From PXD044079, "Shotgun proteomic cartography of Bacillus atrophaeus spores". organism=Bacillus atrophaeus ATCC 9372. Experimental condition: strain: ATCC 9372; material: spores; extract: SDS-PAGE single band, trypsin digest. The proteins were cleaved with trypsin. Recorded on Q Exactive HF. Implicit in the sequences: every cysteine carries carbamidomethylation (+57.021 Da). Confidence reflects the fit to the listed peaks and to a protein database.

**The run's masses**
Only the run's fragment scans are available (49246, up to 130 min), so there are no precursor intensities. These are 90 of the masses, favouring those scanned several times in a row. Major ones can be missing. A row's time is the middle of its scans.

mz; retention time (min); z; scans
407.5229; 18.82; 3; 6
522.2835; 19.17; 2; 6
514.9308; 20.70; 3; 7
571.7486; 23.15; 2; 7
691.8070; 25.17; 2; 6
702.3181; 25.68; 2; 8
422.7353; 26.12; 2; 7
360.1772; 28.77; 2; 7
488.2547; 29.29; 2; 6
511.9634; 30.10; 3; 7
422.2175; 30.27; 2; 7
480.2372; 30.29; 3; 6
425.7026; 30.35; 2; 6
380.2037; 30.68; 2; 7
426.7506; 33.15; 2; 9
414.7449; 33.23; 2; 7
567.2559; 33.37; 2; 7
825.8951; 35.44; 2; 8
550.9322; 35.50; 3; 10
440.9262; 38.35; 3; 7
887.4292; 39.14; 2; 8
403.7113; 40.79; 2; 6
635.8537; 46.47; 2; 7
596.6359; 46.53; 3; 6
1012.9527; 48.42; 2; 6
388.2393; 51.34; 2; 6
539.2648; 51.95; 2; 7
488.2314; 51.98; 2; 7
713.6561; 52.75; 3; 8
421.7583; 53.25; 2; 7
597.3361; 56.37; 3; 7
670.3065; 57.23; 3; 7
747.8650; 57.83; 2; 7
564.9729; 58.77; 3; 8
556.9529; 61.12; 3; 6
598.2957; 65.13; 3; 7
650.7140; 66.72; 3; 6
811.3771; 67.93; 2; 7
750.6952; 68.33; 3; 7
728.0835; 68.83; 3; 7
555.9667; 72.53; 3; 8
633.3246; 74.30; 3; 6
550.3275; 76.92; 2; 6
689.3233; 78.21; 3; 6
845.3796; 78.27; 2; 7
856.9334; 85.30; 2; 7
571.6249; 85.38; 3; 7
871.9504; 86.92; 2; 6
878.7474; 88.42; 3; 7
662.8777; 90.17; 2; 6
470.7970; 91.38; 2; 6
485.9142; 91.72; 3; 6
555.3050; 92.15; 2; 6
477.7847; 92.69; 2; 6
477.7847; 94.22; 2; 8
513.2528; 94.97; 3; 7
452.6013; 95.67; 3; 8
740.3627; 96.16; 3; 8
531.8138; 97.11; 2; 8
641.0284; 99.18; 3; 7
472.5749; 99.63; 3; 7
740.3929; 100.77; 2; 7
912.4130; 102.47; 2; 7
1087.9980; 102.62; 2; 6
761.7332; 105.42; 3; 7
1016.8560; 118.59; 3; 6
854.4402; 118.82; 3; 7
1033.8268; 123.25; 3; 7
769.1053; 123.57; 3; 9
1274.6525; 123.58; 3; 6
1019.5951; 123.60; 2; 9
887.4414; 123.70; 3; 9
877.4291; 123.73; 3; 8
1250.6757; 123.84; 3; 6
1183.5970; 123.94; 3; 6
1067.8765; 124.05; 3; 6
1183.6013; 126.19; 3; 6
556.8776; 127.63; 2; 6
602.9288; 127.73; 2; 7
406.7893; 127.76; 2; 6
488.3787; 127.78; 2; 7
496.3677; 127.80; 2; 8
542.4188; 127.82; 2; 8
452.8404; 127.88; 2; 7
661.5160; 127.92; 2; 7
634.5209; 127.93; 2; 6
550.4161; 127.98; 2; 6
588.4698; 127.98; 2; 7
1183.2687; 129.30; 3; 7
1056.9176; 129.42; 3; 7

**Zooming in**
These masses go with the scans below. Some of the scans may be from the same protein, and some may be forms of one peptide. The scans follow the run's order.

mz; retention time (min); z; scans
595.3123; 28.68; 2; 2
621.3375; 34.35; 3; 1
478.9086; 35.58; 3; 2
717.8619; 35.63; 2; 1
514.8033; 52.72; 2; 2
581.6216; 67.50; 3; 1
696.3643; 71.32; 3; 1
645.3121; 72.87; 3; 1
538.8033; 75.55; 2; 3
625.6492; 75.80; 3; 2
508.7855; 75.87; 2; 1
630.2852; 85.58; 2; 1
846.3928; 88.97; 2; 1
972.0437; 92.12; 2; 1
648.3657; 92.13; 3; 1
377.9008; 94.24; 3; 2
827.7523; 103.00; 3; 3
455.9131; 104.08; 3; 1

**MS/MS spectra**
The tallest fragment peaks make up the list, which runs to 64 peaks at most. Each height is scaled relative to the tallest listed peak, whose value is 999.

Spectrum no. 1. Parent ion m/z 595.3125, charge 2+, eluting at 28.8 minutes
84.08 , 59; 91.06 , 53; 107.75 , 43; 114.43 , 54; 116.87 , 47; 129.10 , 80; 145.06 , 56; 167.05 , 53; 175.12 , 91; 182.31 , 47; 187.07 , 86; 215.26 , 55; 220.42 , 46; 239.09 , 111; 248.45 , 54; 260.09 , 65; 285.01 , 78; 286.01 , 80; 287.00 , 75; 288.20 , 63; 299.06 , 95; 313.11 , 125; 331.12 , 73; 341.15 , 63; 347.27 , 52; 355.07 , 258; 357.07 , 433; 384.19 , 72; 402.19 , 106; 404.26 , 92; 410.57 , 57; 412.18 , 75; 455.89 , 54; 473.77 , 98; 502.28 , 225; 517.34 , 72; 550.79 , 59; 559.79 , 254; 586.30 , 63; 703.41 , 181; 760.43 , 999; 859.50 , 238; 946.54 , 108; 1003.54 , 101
Suggested sequence: no confident match

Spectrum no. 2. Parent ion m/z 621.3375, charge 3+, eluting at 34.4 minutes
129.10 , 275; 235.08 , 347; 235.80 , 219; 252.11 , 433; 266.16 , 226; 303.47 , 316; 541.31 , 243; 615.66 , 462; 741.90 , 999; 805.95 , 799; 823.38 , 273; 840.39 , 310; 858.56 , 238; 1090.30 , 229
Suggested sequence: NHKGGLIATLPGRNEER, tentative
Source protein: Endoglucanase (BATR1942_02720, A0ABM5LUB2), if the peptide is right
Peak annotations: 741.90 [y14 2+] | 805.95 [y15 2+ +K] | 252.11 [b2 +NH] | 840.39 [y7-NH3] | 235.08 [b2-NH3] | 615.66 [p-NH3 3+] | 266.16 [internal HK]

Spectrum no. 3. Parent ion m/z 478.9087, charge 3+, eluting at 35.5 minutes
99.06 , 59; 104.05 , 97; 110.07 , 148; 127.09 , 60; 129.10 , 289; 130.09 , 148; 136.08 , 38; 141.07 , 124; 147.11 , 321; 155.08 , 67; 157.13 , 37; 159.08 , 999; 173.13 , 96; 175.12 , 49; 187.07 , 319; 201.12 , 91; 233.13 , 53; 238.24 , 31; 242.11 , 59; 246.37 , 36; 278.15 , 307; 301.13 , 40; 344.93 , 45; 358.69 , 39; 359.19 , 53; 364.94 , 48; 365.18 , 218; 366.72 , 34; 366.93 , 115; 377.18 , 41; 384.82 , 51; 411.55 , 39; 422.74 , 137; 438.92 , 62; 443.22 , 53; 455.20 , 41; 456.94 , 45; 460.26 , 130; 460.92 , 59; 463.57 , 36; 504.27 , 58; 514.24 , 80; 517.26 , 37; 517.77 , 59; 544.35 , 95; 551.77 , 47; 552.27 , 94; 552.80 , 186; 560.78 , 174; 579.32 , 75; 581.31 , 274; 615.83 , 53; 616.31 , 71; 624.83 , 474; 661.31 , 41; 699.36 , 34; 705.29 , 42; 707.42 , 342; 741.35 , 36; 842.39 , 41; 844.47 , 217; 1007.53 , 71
Suggested sequence: DASGPYHYQLRK, confident
Source protein: Endoglucanase (BATR1942_02720, A0ABM5LUB2)
Peak annotations: 147.11 [y1 +K] | 544.35 [y4 +QLR] | 707.42 [y5 +Y] | 844.47 [y6 +H] | 422.74 [y6 2+] | 1007.53 [y7 +Y] | 504.27 [y7 2+] | 552.80 [y8 2+ +P] | 581.31 [y9 2+ +G] | 624.83 [y10 2+ +S] | 187.07 [b2 +DA] | 129.10 [y1-H2O] | 130.09 [y1-NH3] | 615.83 [y10-H2O 2+] | 616.31 [y10-NH3 2+] | 159.08 [a2] | 127.09 [internal GP-CO] | 155.08 [internal GP] | 242.11 [internal SGP] | 301.13 [internal YH] | 110.07 [imm H] | 136.08 [imm Y]

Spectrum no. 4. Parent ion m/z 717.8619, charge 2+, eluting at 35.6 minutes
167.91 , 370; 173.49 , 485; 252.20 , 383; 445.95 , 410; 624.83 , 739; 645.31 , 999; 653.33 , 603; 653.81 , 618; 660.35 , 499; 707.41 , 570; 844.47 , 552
Same neutral mass as scan 3, in a different charge state and at about the same time. Recurring here: scan 3's y5, y6 and y10 2+.
Suggested sequence: DASGPYHYQLRK, fairly confident
Source protein: Endoglucanase (BATR1942_02720, A0ABM5LUB2)
Peak annotations: 707.41 [y5] | 844.47 [y6 +H] | 624.83 [y10 2+] | 660.35 [y11 2+ +A]

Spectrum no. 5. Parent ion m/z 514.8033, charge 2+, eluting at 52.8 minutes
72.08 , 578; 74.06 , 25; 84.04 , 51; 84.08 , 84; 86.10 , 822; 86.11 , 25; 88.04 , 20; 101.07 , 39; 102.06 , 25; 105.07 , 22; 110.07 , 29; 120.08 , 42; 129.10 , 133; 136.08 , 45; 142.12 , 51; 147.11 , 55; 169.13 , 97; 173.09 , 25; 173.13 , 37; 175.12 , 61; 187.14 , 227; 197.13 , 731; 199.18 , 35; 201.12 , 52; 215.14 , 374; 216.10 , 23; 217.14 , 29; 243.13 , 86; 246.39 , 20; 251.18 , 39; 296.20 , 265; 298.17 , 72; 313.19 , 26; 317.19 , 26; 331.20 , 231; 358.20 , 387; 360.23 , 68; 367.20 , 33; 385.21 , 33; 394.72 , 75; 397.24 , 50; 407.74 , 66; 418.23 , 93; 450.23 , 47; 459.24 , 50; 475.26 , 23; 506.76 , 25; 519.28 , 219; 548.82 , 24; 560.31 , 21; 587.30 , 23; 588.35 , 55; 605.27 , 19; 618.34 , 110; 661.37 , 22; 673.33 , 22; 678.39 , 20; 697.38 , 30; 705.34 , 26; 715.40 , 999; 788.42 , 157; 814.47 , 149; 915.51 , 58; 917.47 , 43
Suggested sequence: ITVPVTSPSK, confident
Source protein: YbbR-like domain-containing protein (BATR1942_19535, A0ABN3ZH51)
Peak annotations: 147.11 [y1 +K] | 331.20 [y3 +PS] | 418.23 [y4 +S] | 519.28 [y5 +T] | 618.34 [y6 +V] | 715.40 [y7 +P] | 358.20 [y7 2+] | 814.47 [y8 +V] | 407.74 [y8 2+] | 915.51 [y9 +T] | 215.14 [b2 +IT] | 129.10 [y1-H2O] | 313.19 [y3-H2O] | 697.38 [y7-H2O] | 197.13 [b2-H2O] | 296.20 [b3-H2O] | 187.14 [a2] | 173.13 [internal TV-CO] | 201.12 [internal TV] | 298.17 [internal TVP] | 385.21 [internal PVTS] | 397.24 [internal TVPV] | 72.08 [imm V] | 74.06 [imm T] | 84.08 [imm K-NH3] | 86.10 [imm L/I]

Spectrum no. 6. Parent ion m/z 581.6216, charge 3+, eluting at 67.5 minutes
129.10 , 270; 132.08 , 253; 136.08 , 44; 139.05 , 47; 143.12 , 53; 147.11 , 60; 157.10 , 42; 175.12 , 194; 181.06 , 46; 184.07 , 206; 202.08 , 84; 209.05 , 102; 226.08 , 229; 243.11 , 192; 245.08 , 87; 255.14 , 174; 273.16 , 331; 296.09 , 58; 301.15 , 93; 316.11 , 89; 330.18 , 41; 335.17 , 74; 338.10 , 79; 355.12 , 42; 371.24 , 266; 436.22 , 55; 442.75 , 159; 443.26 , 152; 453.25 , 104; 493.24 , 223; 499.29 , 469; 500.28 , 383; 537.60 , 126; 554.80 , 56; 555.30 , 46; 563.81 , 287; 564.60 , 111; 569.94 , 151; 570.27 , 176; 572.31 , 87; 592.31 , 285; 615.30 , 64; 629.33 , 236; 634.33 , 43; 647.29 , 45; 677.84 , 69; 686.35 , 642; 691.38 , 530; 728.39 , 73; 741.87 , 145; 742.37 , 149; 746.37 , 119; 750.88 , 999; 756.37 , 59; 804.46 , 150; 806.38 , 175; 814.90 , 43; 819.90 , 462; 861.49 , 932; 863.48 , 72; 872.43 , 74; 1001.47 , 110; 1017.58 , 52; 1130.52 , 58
Suggested sequence: NQENMEIRLDEPVR, confident
Source protein: Endoglucanase (BATR1942_02720, A0ABM5LUB2)
Peak annotations: 175.12 [y1 +R] | 371.24 [y3 +PV] | 500.28 [y4 +E] | 615.30 [y5 +D] | 728.39 [y6 +L] | 442.75 [y7 2+ +R] | 499.29 [y8 2+ +I] | 563.81 [y9 2+ +E] | 629.33 [y10 2+ +M] | 686.35 [y11 2+ +N] | 750.88 [y12 2+ +E] | 243.11 [b2 +NQ] | 554.80 [y9-H2O 2+] | 555.30 [y9-NH3 2+] | 677.84 [y11-NH3 2+] | 741.87 [y12-H2O 2+] | 742.37 [y12-NH3 2+] | 226.08 [b2-NH3] | 355.12 [b3-NH3] | 245.08 [internal DE]
Likely co-fragmented peptide: GSGVGIVVGTGMK, charge 2, m/z 581.32; its peaks: 147.11 [y1] | 202.08 [b3] | 301.15 [b4] | 335.17 [y3] | 436.22 [y4] | 493.24 [y5] | 592.31 [y6] | 691.38 [y7] | 804.46 [y8] | 861.49 [y9]

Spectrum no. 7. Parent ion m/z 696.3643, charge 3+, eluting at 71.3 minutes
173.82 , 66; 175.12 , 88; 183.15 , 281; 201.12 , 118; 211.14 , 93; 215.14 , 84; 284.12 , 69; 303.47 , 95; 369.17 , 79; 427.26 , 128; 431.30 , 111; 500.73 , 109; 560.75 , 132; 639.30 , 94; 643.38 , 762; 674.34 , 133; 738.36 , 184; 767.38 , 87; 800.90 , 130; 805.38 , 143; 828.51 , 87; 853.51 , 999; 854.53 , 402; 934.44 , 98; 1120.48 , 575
Suggested sequence: ISKDTEMEADIPLPDGVKK selected as M+1, fairly confident
Source protein: YbbR-like domain-containing protein (BATR1942_19535, A0ABN3ZH51)
Peak annotations: 431.30 [y4] | 643.38 [y6 +PD] | 853.51 [y8 +PL] | 427.26 [y8 2+] | 201.12 [b2 +IS] | 674.34 [b6] | 805.38 [b7 +M] | 1120.48 [b10 +EAD] | 560.75 [b10 2+] | 183.15 [internal IP-CO] | 211.14 [internal IP]

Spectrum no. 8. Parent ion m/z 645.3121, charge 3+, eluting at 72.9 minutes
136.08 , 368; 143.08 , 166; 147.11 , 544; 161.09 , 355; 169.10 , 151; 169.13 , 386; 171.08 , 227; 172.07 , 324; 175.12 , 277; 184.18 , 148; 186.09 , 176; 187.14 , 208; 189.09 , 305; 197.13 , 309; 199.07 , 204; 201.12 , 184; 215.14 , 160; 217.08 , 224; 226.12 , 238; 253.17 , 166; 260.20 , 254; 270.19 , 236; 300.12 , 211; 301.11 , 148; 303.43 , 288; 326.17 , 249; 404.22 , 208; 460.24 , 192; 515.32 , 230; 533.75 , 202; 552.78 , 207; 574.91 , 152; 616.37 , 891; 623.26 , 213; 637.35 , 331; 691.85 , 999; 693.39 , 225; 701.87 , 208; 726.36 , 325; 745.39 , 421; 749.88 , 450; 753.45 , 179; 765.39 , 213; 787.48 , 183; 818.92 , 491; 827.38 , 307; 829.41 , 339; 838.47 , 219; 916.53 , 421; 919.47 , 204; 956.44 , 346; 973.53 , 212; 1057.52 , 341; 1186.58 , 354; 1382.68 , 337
Suggested sequence: TSESFPVEVEYYNKNK, fairly confident
Source protein: YbbR-like domain-containing protein (BATR1942_19535, A0ABN3ZH51)
Peak annotations: 147.11 [y1 +K] | 829.41 [y6] | 1057.52 [y8 +VE] | 1186.58 [y9 +E] | 1382.68 [y11 +PV] | 691.85 [y11 2+] | 765.39 [y12 2+ +F] | 189.09 [b2 +TS] | 171.08 [b2-H2O] | 300.12 [b3-H2O] | 161.09 [a2] | 326.17 [internal PVE] | 136.08 [imm Y]

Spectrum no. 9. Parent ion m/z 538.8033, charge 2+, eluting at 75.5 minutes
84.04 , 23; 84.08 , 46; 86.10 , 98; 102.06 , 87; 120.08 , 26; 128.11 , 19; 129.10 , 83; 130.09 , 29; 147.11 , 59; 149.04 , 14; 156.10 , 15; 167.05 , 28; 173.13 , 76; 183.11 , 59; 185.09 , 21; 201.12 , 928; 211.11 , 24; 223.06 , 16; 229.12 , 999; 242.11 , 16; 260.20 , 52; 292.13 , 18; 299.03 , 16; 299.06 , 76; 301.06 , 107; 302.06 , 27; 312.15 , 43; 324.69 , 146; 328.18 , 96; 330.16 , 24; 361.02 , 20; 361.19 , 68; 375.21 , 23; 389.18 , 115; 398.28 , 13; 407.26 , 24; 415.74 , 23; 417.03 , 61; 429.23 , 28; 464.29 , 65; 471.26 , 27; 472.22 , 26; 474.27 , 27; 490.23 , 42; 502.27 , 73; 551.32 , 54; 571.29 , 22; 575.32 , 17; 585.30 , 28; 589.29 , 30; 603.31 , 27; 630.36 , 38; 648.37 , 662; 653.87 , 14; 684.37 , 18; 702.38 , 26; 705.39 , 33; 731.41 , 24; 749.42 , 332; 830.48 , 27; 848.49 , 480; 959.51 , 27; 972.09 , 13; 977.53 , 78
Suggested sequence: VEVTPSGFIK, confident
Source protein: Endoglucanase (BATR1942_02720, A0ABM5LUB2)
Peak annotations: 147.11 [y1 +K] | 260.20 [y2 +I] | 407.26 [y3 +F] | 464.29 [y4 +G] | 551.32 [y5 +S] | 648.37 [y6 +P] | 324.69 [y6 2+] | 749.42 [y7 +T] | 375.21 [y7 2+] | 848.49 [y8 +V] | 977.53 [y9 +E] | 229.12 [b2 +VE] | 328.18 [b3 +V] | 429.23 [b4 +T] | 129.10 [y1-H2O] | 130.09 [y1-NH3] | 630.36 [y6-H2O] | 731.41 [y7-H2O] | 830.48 [y8-H2O] | 415.74 [y8-H2O 2+] | 211.11 [b2-H2O] | 201.12 [a2] | 185.09 [internal PS] | 242.11 [internal PSG] | 292.13 [internal SGF] | 312.15 [internal EVT-H2O] | 330.16 [internal EVT] | 389.18 [internal PSGF] | 502.27 [internal PSGFI] | 84.04 [imm E-H2O] | 84.08 [imm K-NH3] | 86.10 [imm L/I] | 102.06 [imm E] | 120.08 [imm F]

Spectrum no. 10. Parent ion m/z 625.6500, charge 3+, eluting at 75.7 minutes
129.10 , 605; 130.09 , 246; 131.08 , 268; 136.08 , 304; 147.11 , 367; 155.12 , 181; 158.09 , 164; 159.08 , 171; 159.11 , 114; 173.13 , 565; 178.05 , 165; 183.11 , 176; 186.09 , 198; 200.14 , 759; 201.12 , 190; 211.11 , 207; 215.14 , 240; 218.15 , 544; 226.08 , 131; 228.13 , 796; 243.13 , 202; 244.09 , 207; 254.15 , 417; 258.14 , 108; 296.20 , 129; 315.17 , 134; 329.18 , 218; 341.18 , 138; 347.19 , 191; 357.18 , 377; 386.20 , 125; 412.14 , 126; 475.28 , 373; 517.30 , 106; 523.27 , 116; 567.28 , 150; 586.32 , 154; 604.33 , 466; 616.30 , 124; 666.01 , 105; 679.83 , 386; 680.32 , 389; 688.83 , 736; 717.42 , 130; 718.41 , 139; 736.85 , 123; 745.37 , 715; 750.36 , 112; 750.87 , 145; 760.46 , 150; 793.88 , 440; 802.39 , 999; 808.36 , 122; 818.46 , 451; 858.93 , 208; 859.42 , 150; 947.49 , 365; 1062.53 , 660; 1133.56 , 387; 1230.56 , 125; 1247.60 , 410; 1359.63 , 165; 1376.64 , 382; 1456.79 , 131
Suggested sequence: ASINLENADETIEKEAK, confident
Source protein: YbbR-like domain-containing protein (BATR1942_19535, A0ABN3ZH51)
Peak annotations: 147.11 [y1 +K] | 218.15 [y2 +A] | 347.19 [y3 +E] | 475.28 [y4 +K] | 604.33 [y5 +E] | 717.42 [y6 +I] | 818.46 [y7 +T] | 947.49 [y8 +E] | 1062.53 [y9 +D] | 1133.56 [y10 +A] | 567.28 [y10 2+] | 1247.60 [y11 +N] | 1376.64 [y12 +E] | 688.83 [y12 2+] | 745.37 [y13 2+ +L] | 802.39 [y14 2+ +N] | 858.93 [y15 2+ +I] | 159.08 [b2 +AS] | 386.20 [b4 +IN] | 129.10 [y1-H2O] | 130.09 [y1-NH3] | 200.14 [y2-H2O] | 201.12 [y2-NH3] | 329.18 [y3-H2O] | 586.32 [y5-H2O] | 1359.63 [y12-NH3] | 679.83 [y12-H2O 2+] | 680.32 [y12-NH3 2+] | 736.85 [y13-NH3 2+] | 793.88 [y14-NH3 2+] | 254.15 [b3-H2O] | 131.08 [a2] | 158.09 [internal NA-CO] | 186.09 [internal NA] | 215.14 [internal TI] | 226.08 [internal EN-H2O] | 228.13 [internal IN] | 243.13 [internal LE] | 244.09 [internal EN] | 357.18 [internal NLE]

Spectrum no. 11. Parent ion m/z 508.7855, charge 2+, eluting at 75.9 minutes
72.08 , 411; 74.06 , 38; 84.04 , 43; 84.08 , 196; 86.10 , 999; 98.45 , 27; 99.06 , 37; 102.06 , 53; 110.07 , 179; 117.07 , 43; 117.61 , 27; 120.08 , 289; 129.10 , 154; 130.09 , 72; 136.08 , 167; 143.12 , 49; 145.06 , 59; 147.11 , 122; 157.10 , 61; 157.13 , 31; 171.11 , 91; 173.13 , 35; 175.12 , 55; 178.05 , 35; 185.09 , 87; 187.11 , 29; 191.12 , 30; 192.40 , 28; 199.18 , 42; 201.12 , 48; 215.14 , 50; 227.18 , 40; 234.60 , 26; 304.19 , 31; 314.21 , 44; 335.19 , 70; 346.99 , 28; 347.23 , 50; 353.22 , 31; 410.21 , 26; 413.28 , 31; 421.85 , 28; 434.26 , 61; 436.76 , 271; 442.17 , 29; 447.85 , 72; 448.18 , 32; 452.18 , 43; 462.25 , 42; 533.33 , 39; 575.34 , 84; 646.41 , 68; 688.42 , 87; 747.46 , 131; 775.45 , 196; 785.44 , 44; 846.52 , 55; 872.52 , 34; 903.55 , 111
Suggested sequence: GSPSIIDSLK, confident
Source protein: YbbR-like domain-containing protein (BATR1942_19535, A0ABN3ZH51)
Peak annotations: 147.11 [y1 +K] | 347.23 [y3 +SL] | 462.25 [y4 +D] | 575.34 [y5 +I] | 688.42 [y6 +I] | 775.45 [y7 +S] | 872.52 [y8 +P] | 436.76 [y8 2+] | 145.06 [b2 +GS] | 129.10 [y1-H2O] | 130.09 [y1-NH3] | 117.07 [a2] | 314.21 [internal SII] | 84.08 [imm K-NH3] | 86.10 [imm L/I]
Likely co-fragmented peptide: IGVTLVVSTK, charge 2, m/z 508.82; its peaks: 171.11 [b2] | 335.19 [y3] | 434.26 [y4] | 533.33 [y5] | 646.41 [y6] | 747.46 [y7] | 903.55 [y9]

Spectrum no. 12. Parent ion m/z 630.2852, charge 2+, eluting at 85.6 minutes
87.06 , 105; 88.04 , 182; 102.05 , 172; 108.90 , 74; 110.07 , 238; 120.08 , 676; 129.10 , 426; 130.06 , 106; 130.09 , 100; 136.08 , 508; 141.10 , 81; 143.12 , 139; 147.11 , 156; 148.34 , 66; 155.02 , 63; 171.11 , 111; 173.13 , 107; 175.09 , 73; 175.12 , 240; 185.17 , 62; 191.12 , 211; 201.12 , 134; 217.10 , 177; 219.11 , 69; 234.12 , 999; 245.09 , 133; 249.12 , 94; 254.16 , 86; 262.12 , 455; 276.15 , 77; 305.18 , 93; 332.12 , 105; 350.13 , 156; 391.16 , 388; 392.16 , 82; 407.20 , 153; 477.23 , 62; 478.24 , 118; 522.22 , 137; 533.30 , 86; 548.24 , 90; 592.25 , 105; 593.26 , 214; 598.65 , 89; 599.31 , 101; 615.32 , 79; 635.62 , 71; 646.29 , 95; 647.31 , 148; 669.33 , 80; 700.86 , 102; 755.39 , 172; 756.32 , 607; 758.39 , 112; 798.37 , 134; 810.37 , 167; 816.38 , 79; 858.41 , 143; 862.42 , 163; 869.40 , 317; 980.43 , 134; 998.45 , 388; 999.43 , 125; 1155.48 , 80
Suggested sequence: NFEIYADMEK, confident
Source protein: YbbR-like domain-containing protein (BATR1942_19535, A0ABN3ZH51)
Peak annotations: 147.11 [y1 +K] | 276.15 [y2 +E] | 407.20 [y3 +M] | 522.22 [y4 +D] | 593.26 [y5 +A] | 756.32 [y6 +Y] | 869.40 [y7 +I] | 998.45 [y8 +E] | 262.12 [b2 +NF] | 391.16 [b3 +E] | 129.10 [y1-H2O] | 130.09 [y1-NH3] | 980.43 [y8-H2O] | 245.09 [b2-NH3] | 87.06 [a1] | 234.12 [a2] | 350.13 [internal YAD] | 477.23 [internal EIYA] | 88.04 [imm D] | 102.05 [imm E] | 120.08 [imm F] | 136.08 [imm Y]
Likely co-fragmented peptide: RFDEVYPWEHELDR, charge 3, m/z 630.96; its peaks: 175.12 [y1] | 548.24 [b4] | 647.31 [b5] | 669.33 [y5] | 798.37 [y6] | 810.37 [b6]

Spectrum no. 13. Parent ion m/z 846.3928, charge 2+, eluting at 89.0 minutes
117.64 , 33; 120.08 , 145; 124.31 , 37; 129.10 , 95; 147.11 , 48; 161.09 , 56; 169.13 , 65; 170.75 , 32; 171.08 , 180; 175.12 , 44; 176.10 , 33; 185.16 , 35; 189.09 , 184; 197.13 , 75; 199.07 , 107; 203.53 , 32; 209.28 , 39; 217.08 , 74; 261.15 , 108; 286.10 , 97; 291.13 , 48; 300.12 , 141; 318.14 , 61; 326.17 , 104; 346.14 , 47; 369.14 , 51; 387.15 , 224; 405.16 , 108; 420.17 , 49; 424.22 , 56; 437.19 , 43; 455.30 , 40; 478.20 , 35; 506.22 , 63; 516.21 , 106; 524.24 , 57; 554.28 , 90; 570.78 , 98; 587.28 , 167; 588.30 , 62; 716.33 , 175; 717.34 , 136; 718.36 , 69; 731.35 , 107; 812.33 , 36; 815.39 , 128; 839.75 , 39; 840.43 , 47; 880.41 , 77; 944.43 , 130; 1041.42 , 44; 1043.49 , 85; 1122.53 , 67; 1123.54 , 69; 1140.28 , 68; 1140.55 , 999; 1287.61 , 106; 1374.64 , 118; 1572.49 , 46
Relative to scan 8, this peptide measures about 242.14 Da lighter. Recurring here: scan 8's b2 and y1. Moved by the same mass, divided by the ion's charge: scan 8's y6 to 587.28 (y4 here), y8 to 815.39 (y6 here), y9 to 944.43 (y7 here), y11 to 1140.55 (y9 here), y11 2+ to 570.78 (y9 2+ here).
Suggested sequence: TSESFPVEVEYYNK, confident
Source protein: YbbR-like domain-containing protein (BATR1942_19535, A0ABN3ZH51)
Peak annotations: 147.11 [y1 +K] | 261.15 [y2 +N] | 424.22 [y3 +Y] | 587.28 [y4 +Y] | 716.33 [y5 +E] | 815.39 [y6 +V] | 944.43 [y7 +E] | 1043.49 [y8 +V] | 1140.55 [y9 +P] | 570.78 [y9 2+] | 1287.61 [y10 +F] | 1374.64 [y11 +S] | 189.09 [b2 +TS] | 405.16 [b4 +ES] | 129.10 [y1-H2O] | 1122.53 [y9-H2O] | 1123.54 [y9-NH3] | 171.08 [b2-H2O] | 300.12 [b3-H2O] | 387.15 [b4-H2O] | 161.09 [a2] | 169.13 [internal PV-CO] | 197.13 [internal PV] | 199.07 [internal SE-H2O] | 217.08 [internal SE] | 326.17 [internal PVE] | 554.28 [internal PVEVE] | 717.34 [internal PVEVEY] | 120.08 [imm F]

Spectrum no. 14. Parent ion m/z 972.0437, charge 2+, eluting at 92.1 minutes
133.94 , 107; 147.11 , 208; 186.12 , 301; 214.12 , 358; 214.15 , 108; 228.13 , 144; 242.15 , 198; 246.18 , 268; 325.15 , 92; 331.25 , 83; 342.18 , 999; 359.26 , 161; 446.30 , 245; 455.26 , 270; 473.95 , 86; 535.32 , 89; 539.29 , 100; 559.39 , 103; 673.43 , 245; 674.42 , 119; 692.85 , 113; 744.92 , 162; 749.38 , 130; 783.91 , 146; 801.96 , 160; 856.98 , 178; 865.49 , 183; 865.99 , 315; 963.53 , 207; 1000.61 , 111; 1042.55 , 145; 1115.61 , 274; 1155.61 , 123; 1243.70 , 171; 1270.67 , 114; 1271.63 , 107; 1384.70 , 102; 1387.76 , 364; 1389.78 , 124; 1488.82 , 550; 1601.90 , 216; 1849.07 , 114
Suggested sequence: NVQITGSKDVIDNISLVK, confident
Source protein: YbbR-like domain-containing protein (BATR1942_19535, A0ABN3ZH51)
Peak annotations: 147.11 [y1 +K] | 246.18 [y2 +V] | 359.26 [y3 +L] | 446.30 [y4 +S] | 559.39 [y5 +I] | 673.43 [y6 +N] | 1000.61 [y9 +VID] | 1115.61 [y10 +D] | 1243.70 [y11 +K] | 1387.76 [y13 +GS] | 1488.82 [y14 +T] | 744.92 [y14 2+] | 1601.90 [y15 +I] | 865.49 [y16 2+ +Q] | 214.12 [b2 +NV] | 342.18 [b3 +Q] | 455.26 [b4 +I] | 1042.55 [b10] | 1155.61 [b11 +I] | 1270.67 [b12 +D] | 1384.70 [b13 +N] | 692.85 [b13 2+] | 856.98 [y16-NH3 2+] | 325.15 [b3-NH3] | 783.91 [b15-H2O 2+] | 186.12 [a2] | 963.53 [p-NH3 2+] | 214.15 [internal QI-CO] | 228.13 [internal VQ] | 242.15 [internal QI] | 865.99 [y16 2+ 13C]

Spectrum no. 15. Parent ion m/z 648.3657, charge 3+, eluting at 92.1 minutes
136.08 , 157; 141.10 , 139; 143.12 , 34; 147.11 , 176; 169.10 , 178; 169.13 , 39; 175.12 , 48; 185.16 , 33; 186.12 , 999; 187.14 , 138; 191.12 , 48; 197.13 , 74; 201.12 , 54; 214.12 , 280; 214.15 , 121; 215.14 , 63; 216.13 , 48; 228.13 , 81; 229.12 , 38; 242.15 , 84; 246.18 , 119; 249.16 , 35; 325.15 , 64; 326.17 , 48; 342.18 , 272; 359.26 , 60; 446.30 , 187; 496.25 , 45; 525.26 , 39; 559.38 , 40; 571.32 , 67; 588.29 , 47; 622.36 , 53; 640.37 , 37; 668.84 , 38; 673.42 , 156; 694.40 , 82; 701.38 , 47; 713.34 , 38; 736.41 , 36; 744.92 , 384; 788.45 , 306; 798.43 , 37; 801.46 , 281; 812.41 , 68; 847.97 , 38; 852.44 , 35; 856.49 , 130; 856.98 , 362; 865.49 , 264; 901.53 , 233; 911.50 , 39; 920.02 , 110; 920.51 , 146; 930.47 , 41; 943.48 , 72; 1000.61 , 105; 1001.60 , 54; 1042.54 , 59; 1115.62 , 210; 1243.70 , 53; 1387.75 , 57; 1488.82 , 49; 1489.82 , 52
The same neutral mass as scan 14, at another charge and at about the same time. Shared peaks include that scan's y5, y6, y9, y10, y11, y14, y14 2+ and y16 2+.
Suggested sequence: NVQITGSKDVIDNISLVK, confident
Source protein: YbbR-like domain-containing protein (BATR1942_19535, A0ABN3ZH51)
Peak annotations: 147.11 [y1 +K] | 246.18 [y2 +V] | 359.26 [y3 +L] | 446.30 [y4 +S] | 559.38 [y5 +I] | 673.42 [y6 +N] | 788.45 [y7 +D] | 901.53 [y8 +I] | 1000.61 [y9 +V] | 1115.62 [y10 +D] | 1243.70 [y11 +K] | 622.36 [y11 2+] | 694.40 [y13 2+ +GS] | 1488.82 [y14 +T] | 744.92 [y14 2+] | 801.46 [y15 2+ +I] | 865.49 [y16 2+ +Q] | 214.12 [b2 +NV] | 342.18 [b3 +Q] | 943.48 [b9] | 1042.54 [b10 +V] | 215.14 [y4-NH3 2+] | 736.41 [y14-NH3 2+] | 856.49 [y16-H2O 2+] | 856.98 [y16-NH3 2+] | 325.15 [b3-NH3] | 186.12 [a2] | 201.12 [internal IS] | 214.15 [internal QI-CO] | 216.13 [internal SK] | 228.13 [internal VQ] | 229.12 [internal ID] | 242.15 [internal QI] | 1489.82 [y14 13C]

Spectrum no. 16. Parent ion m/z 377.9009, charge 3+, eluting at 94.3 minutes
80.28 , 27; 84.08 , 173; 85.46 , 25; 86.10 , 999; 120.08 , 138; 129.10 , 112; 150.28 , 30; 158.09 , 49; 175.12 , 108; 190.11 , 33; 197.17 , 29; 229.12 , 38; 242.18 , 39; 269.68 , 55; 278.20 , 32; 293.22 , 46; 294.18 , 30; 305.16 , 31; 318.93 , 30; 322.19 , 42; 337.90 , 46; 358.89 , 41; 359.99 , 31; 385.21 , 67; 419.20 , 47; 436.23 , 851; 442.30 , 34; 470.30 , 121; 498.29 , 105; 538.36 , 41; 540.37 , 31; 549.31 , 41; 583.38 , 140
Suggested sequence: LKIDLIGGFR, confident
Source protein: Endoglucanase (BATR1942_02720, A0ABM5LUB2)
Peak annotations: 175.12 [y1 +R] | 322.19 [y2 +F] | 190.11 [y3 2+ +G] | 436.23 [y4 +G] | 549.31 [y5 +I] | 242.18 [b2 +LK] | 470.30 [b4 +ID] | 583.38 [b5 +L] | 158.09 [y1-NH3] | 305.16 [y2-NH3] | 419.20 [y4-NH3] | 442.30 [a4] | 229.12 [internal ID] | 84.08 [imm K-NH3] | 86.10 [imm L/I] | 120.08 [imm F]

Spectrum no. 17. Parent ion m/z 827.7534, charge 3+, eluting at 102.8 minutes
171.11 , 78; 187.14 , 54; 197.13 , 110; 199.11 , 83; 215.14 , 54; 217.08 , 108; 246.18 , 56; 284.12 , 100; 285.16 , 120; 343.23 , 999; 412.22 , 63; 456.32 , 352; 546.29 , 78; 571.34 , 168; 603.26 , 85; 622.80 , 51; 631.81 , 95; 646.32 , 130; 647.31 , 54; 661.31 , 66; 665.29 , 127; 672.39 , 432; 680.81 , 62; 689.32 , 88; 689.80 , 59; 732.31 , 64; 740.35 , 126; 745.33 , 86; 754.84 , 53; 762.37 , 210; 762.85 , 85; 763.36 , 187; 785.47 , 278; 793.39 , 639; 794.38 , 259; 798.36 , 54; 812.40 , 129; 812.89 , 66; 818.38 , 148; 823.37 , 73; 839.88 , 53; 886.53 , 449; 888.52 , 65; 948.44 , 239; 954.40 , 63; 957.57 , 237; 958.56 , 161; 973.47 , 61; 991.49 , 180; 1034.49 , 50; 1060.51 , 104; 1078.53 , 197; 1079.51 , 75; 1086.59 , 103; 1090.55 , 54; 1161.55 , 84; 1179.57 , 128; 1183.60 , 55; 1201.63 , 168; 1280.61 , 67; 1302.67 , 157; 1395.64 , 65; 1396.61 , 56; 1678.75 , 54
Suggested sequence: KPGESFFPTSTTDEATLTDIPVK, confident
Source protein: YbbR-like domain-containing protein (BATR1942_19535, A0ABN3ZH51)
Peak annotations: 246.18 [y2 +VK] | 343.23 [y3 +P] | 456.32 [y4 +I] | 571.34 [y5 +D] | 672.39 [y6 +T] | 785.47 [y7 +L] | 886.53 [y8 +T] | 957.57 [y9 +A] | 1086.59 [y10 +E] | 1201.63 [y11 +D] | 1302.67 [y12 +T] | 412.22 [b4] | 646.32 [b6 +SF] | 793.39 [b7 +F] | 991.49 [b9 +PT] | 1078.53 [b10 +S] | 1179.57 [b11 +T] | 1280.61 [b12 +T] | 1395.64 [b13 +D] | 762.85 [b14 2+ +E] | 798.36 [b15 2+ +A] | 1183.60 [y11-H2O] | 973.47 [b9-H2O] | 1060.51 [b10-H2O] | 1161.55 [b11-H2O] | 631.81 [b12-H2O 2+] | 689.32 [b13-H2O 2+] | 689.80 [b13-NH3 2+] | 1678.75 [b16-H2O] | 839.88 [b16-H2O 2+] | 171.11 [internal PT-CO] | 187.14 [internal TL-CO] | 197.13 [internal PV] | 199.11 [internal PT] | 215.14 [internal TL] | 217.08 [internal ES] | 284.12 [internal PGE] | 603.26 [internal PTSTTD]

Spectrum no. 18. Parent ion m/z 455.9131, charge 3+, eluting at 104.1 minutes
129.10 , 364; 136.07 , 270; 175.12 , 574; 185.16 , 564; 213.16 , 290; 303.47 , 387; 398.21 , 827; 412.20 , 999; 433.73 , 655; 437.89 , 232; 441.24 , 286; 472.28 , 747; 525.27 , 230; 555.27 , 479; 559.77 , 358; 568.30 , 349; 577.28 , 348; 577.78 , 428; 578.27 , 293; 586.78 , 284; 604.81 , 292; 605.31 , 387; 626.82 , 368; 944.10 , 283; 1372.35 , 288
Suggested sequence: unknown

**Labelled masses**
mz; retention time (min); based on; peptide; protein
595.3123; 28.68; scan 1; not assigned; -
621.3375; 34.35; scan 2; NHKGGLIATLPGRNEER (uncertain); Endoglucanase (A0ABM5LUB2), if the peptide is right
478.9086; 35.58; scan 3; DASGPYHYQLRK; Endoglucanase (A0ABM5LUB2)
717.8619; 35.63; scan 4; DASGPYHYQLRK; Endoglucanase (A0ABM5LUB2)
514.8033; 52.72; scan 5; ITVPVTSPSK; YbbR-like domain-containing protein (A0ABN3ZH51)
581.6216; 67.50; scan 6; NQENMEIRLDEPVR; Endoglucanase (A0ABM5LUB2)
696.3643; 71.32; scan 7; ISKDTEMEADIPLPDGVKK selected as M+1; YbbR-like domain-containing protein (A0ABN3ZH51)
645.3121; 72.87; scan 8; TSESFPVEVEYYNKNK; YbbR-like domain-containing protein (A0ABN3ZH51)
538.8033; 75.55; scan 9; VEVTPSGFIK; Endoglucanase (A0ABM5LUB2)
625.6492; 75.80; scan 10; ASINLENADETIEKEAK; YbbR-like domain-containing protein (A0ABN3ZH51)
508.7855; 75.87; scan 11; GSPSIIDSLK; YbbR-like domain-containing protein (A0ABN3ZH51)
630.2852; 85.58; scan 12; NFEIYADMEK; YbbR-like domain-containing protein (A0ABN3ZH51)
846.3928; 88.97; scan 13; TSESFPVEVEYYNK; YbbR-like domain-containing protein (A0ABN3ZH51)
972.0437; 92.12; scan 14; NVQITGSKDVIDNISLVK; YbbR-like domain-containing protein (A0ABN3ZH51)
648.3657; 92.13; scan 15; NVQITGSKDVIDNISLVK; YbbR-like domain-containing protein (A0ABN3ZH51)
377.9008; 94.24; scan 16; LKIDLIGGFR; Endoglucanase (A0ABM5LUB2)
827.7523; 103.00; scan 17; KPGESFFPTSTTDEATLTDIPVK; YbbR-like domain-containing protein (A0ABN3ZH51)
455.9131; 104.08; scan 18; not assigned; -

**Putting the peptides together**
- Scans 3, 4, 6, 9 and 16: 4 peptides of Endoglucanase (BATR1942_02720, A0ABM5LUB2). These scans cover residues 85-94, 136-149, 171-180 and 261-272 of its 346 residues. Scan 2 may belong here too.
- Scans 5, 7, 8, 10, 11, 12, 13, 14, 15 and 17: 9 peptides of YbbR-like domain-containing protein (BATR1942_19535, A0ABN3ZH51). These scans cover residues 36-58, 94-103, 139-154, 170-204, 226-235, 288-306 and 358-367 of its 479 residues.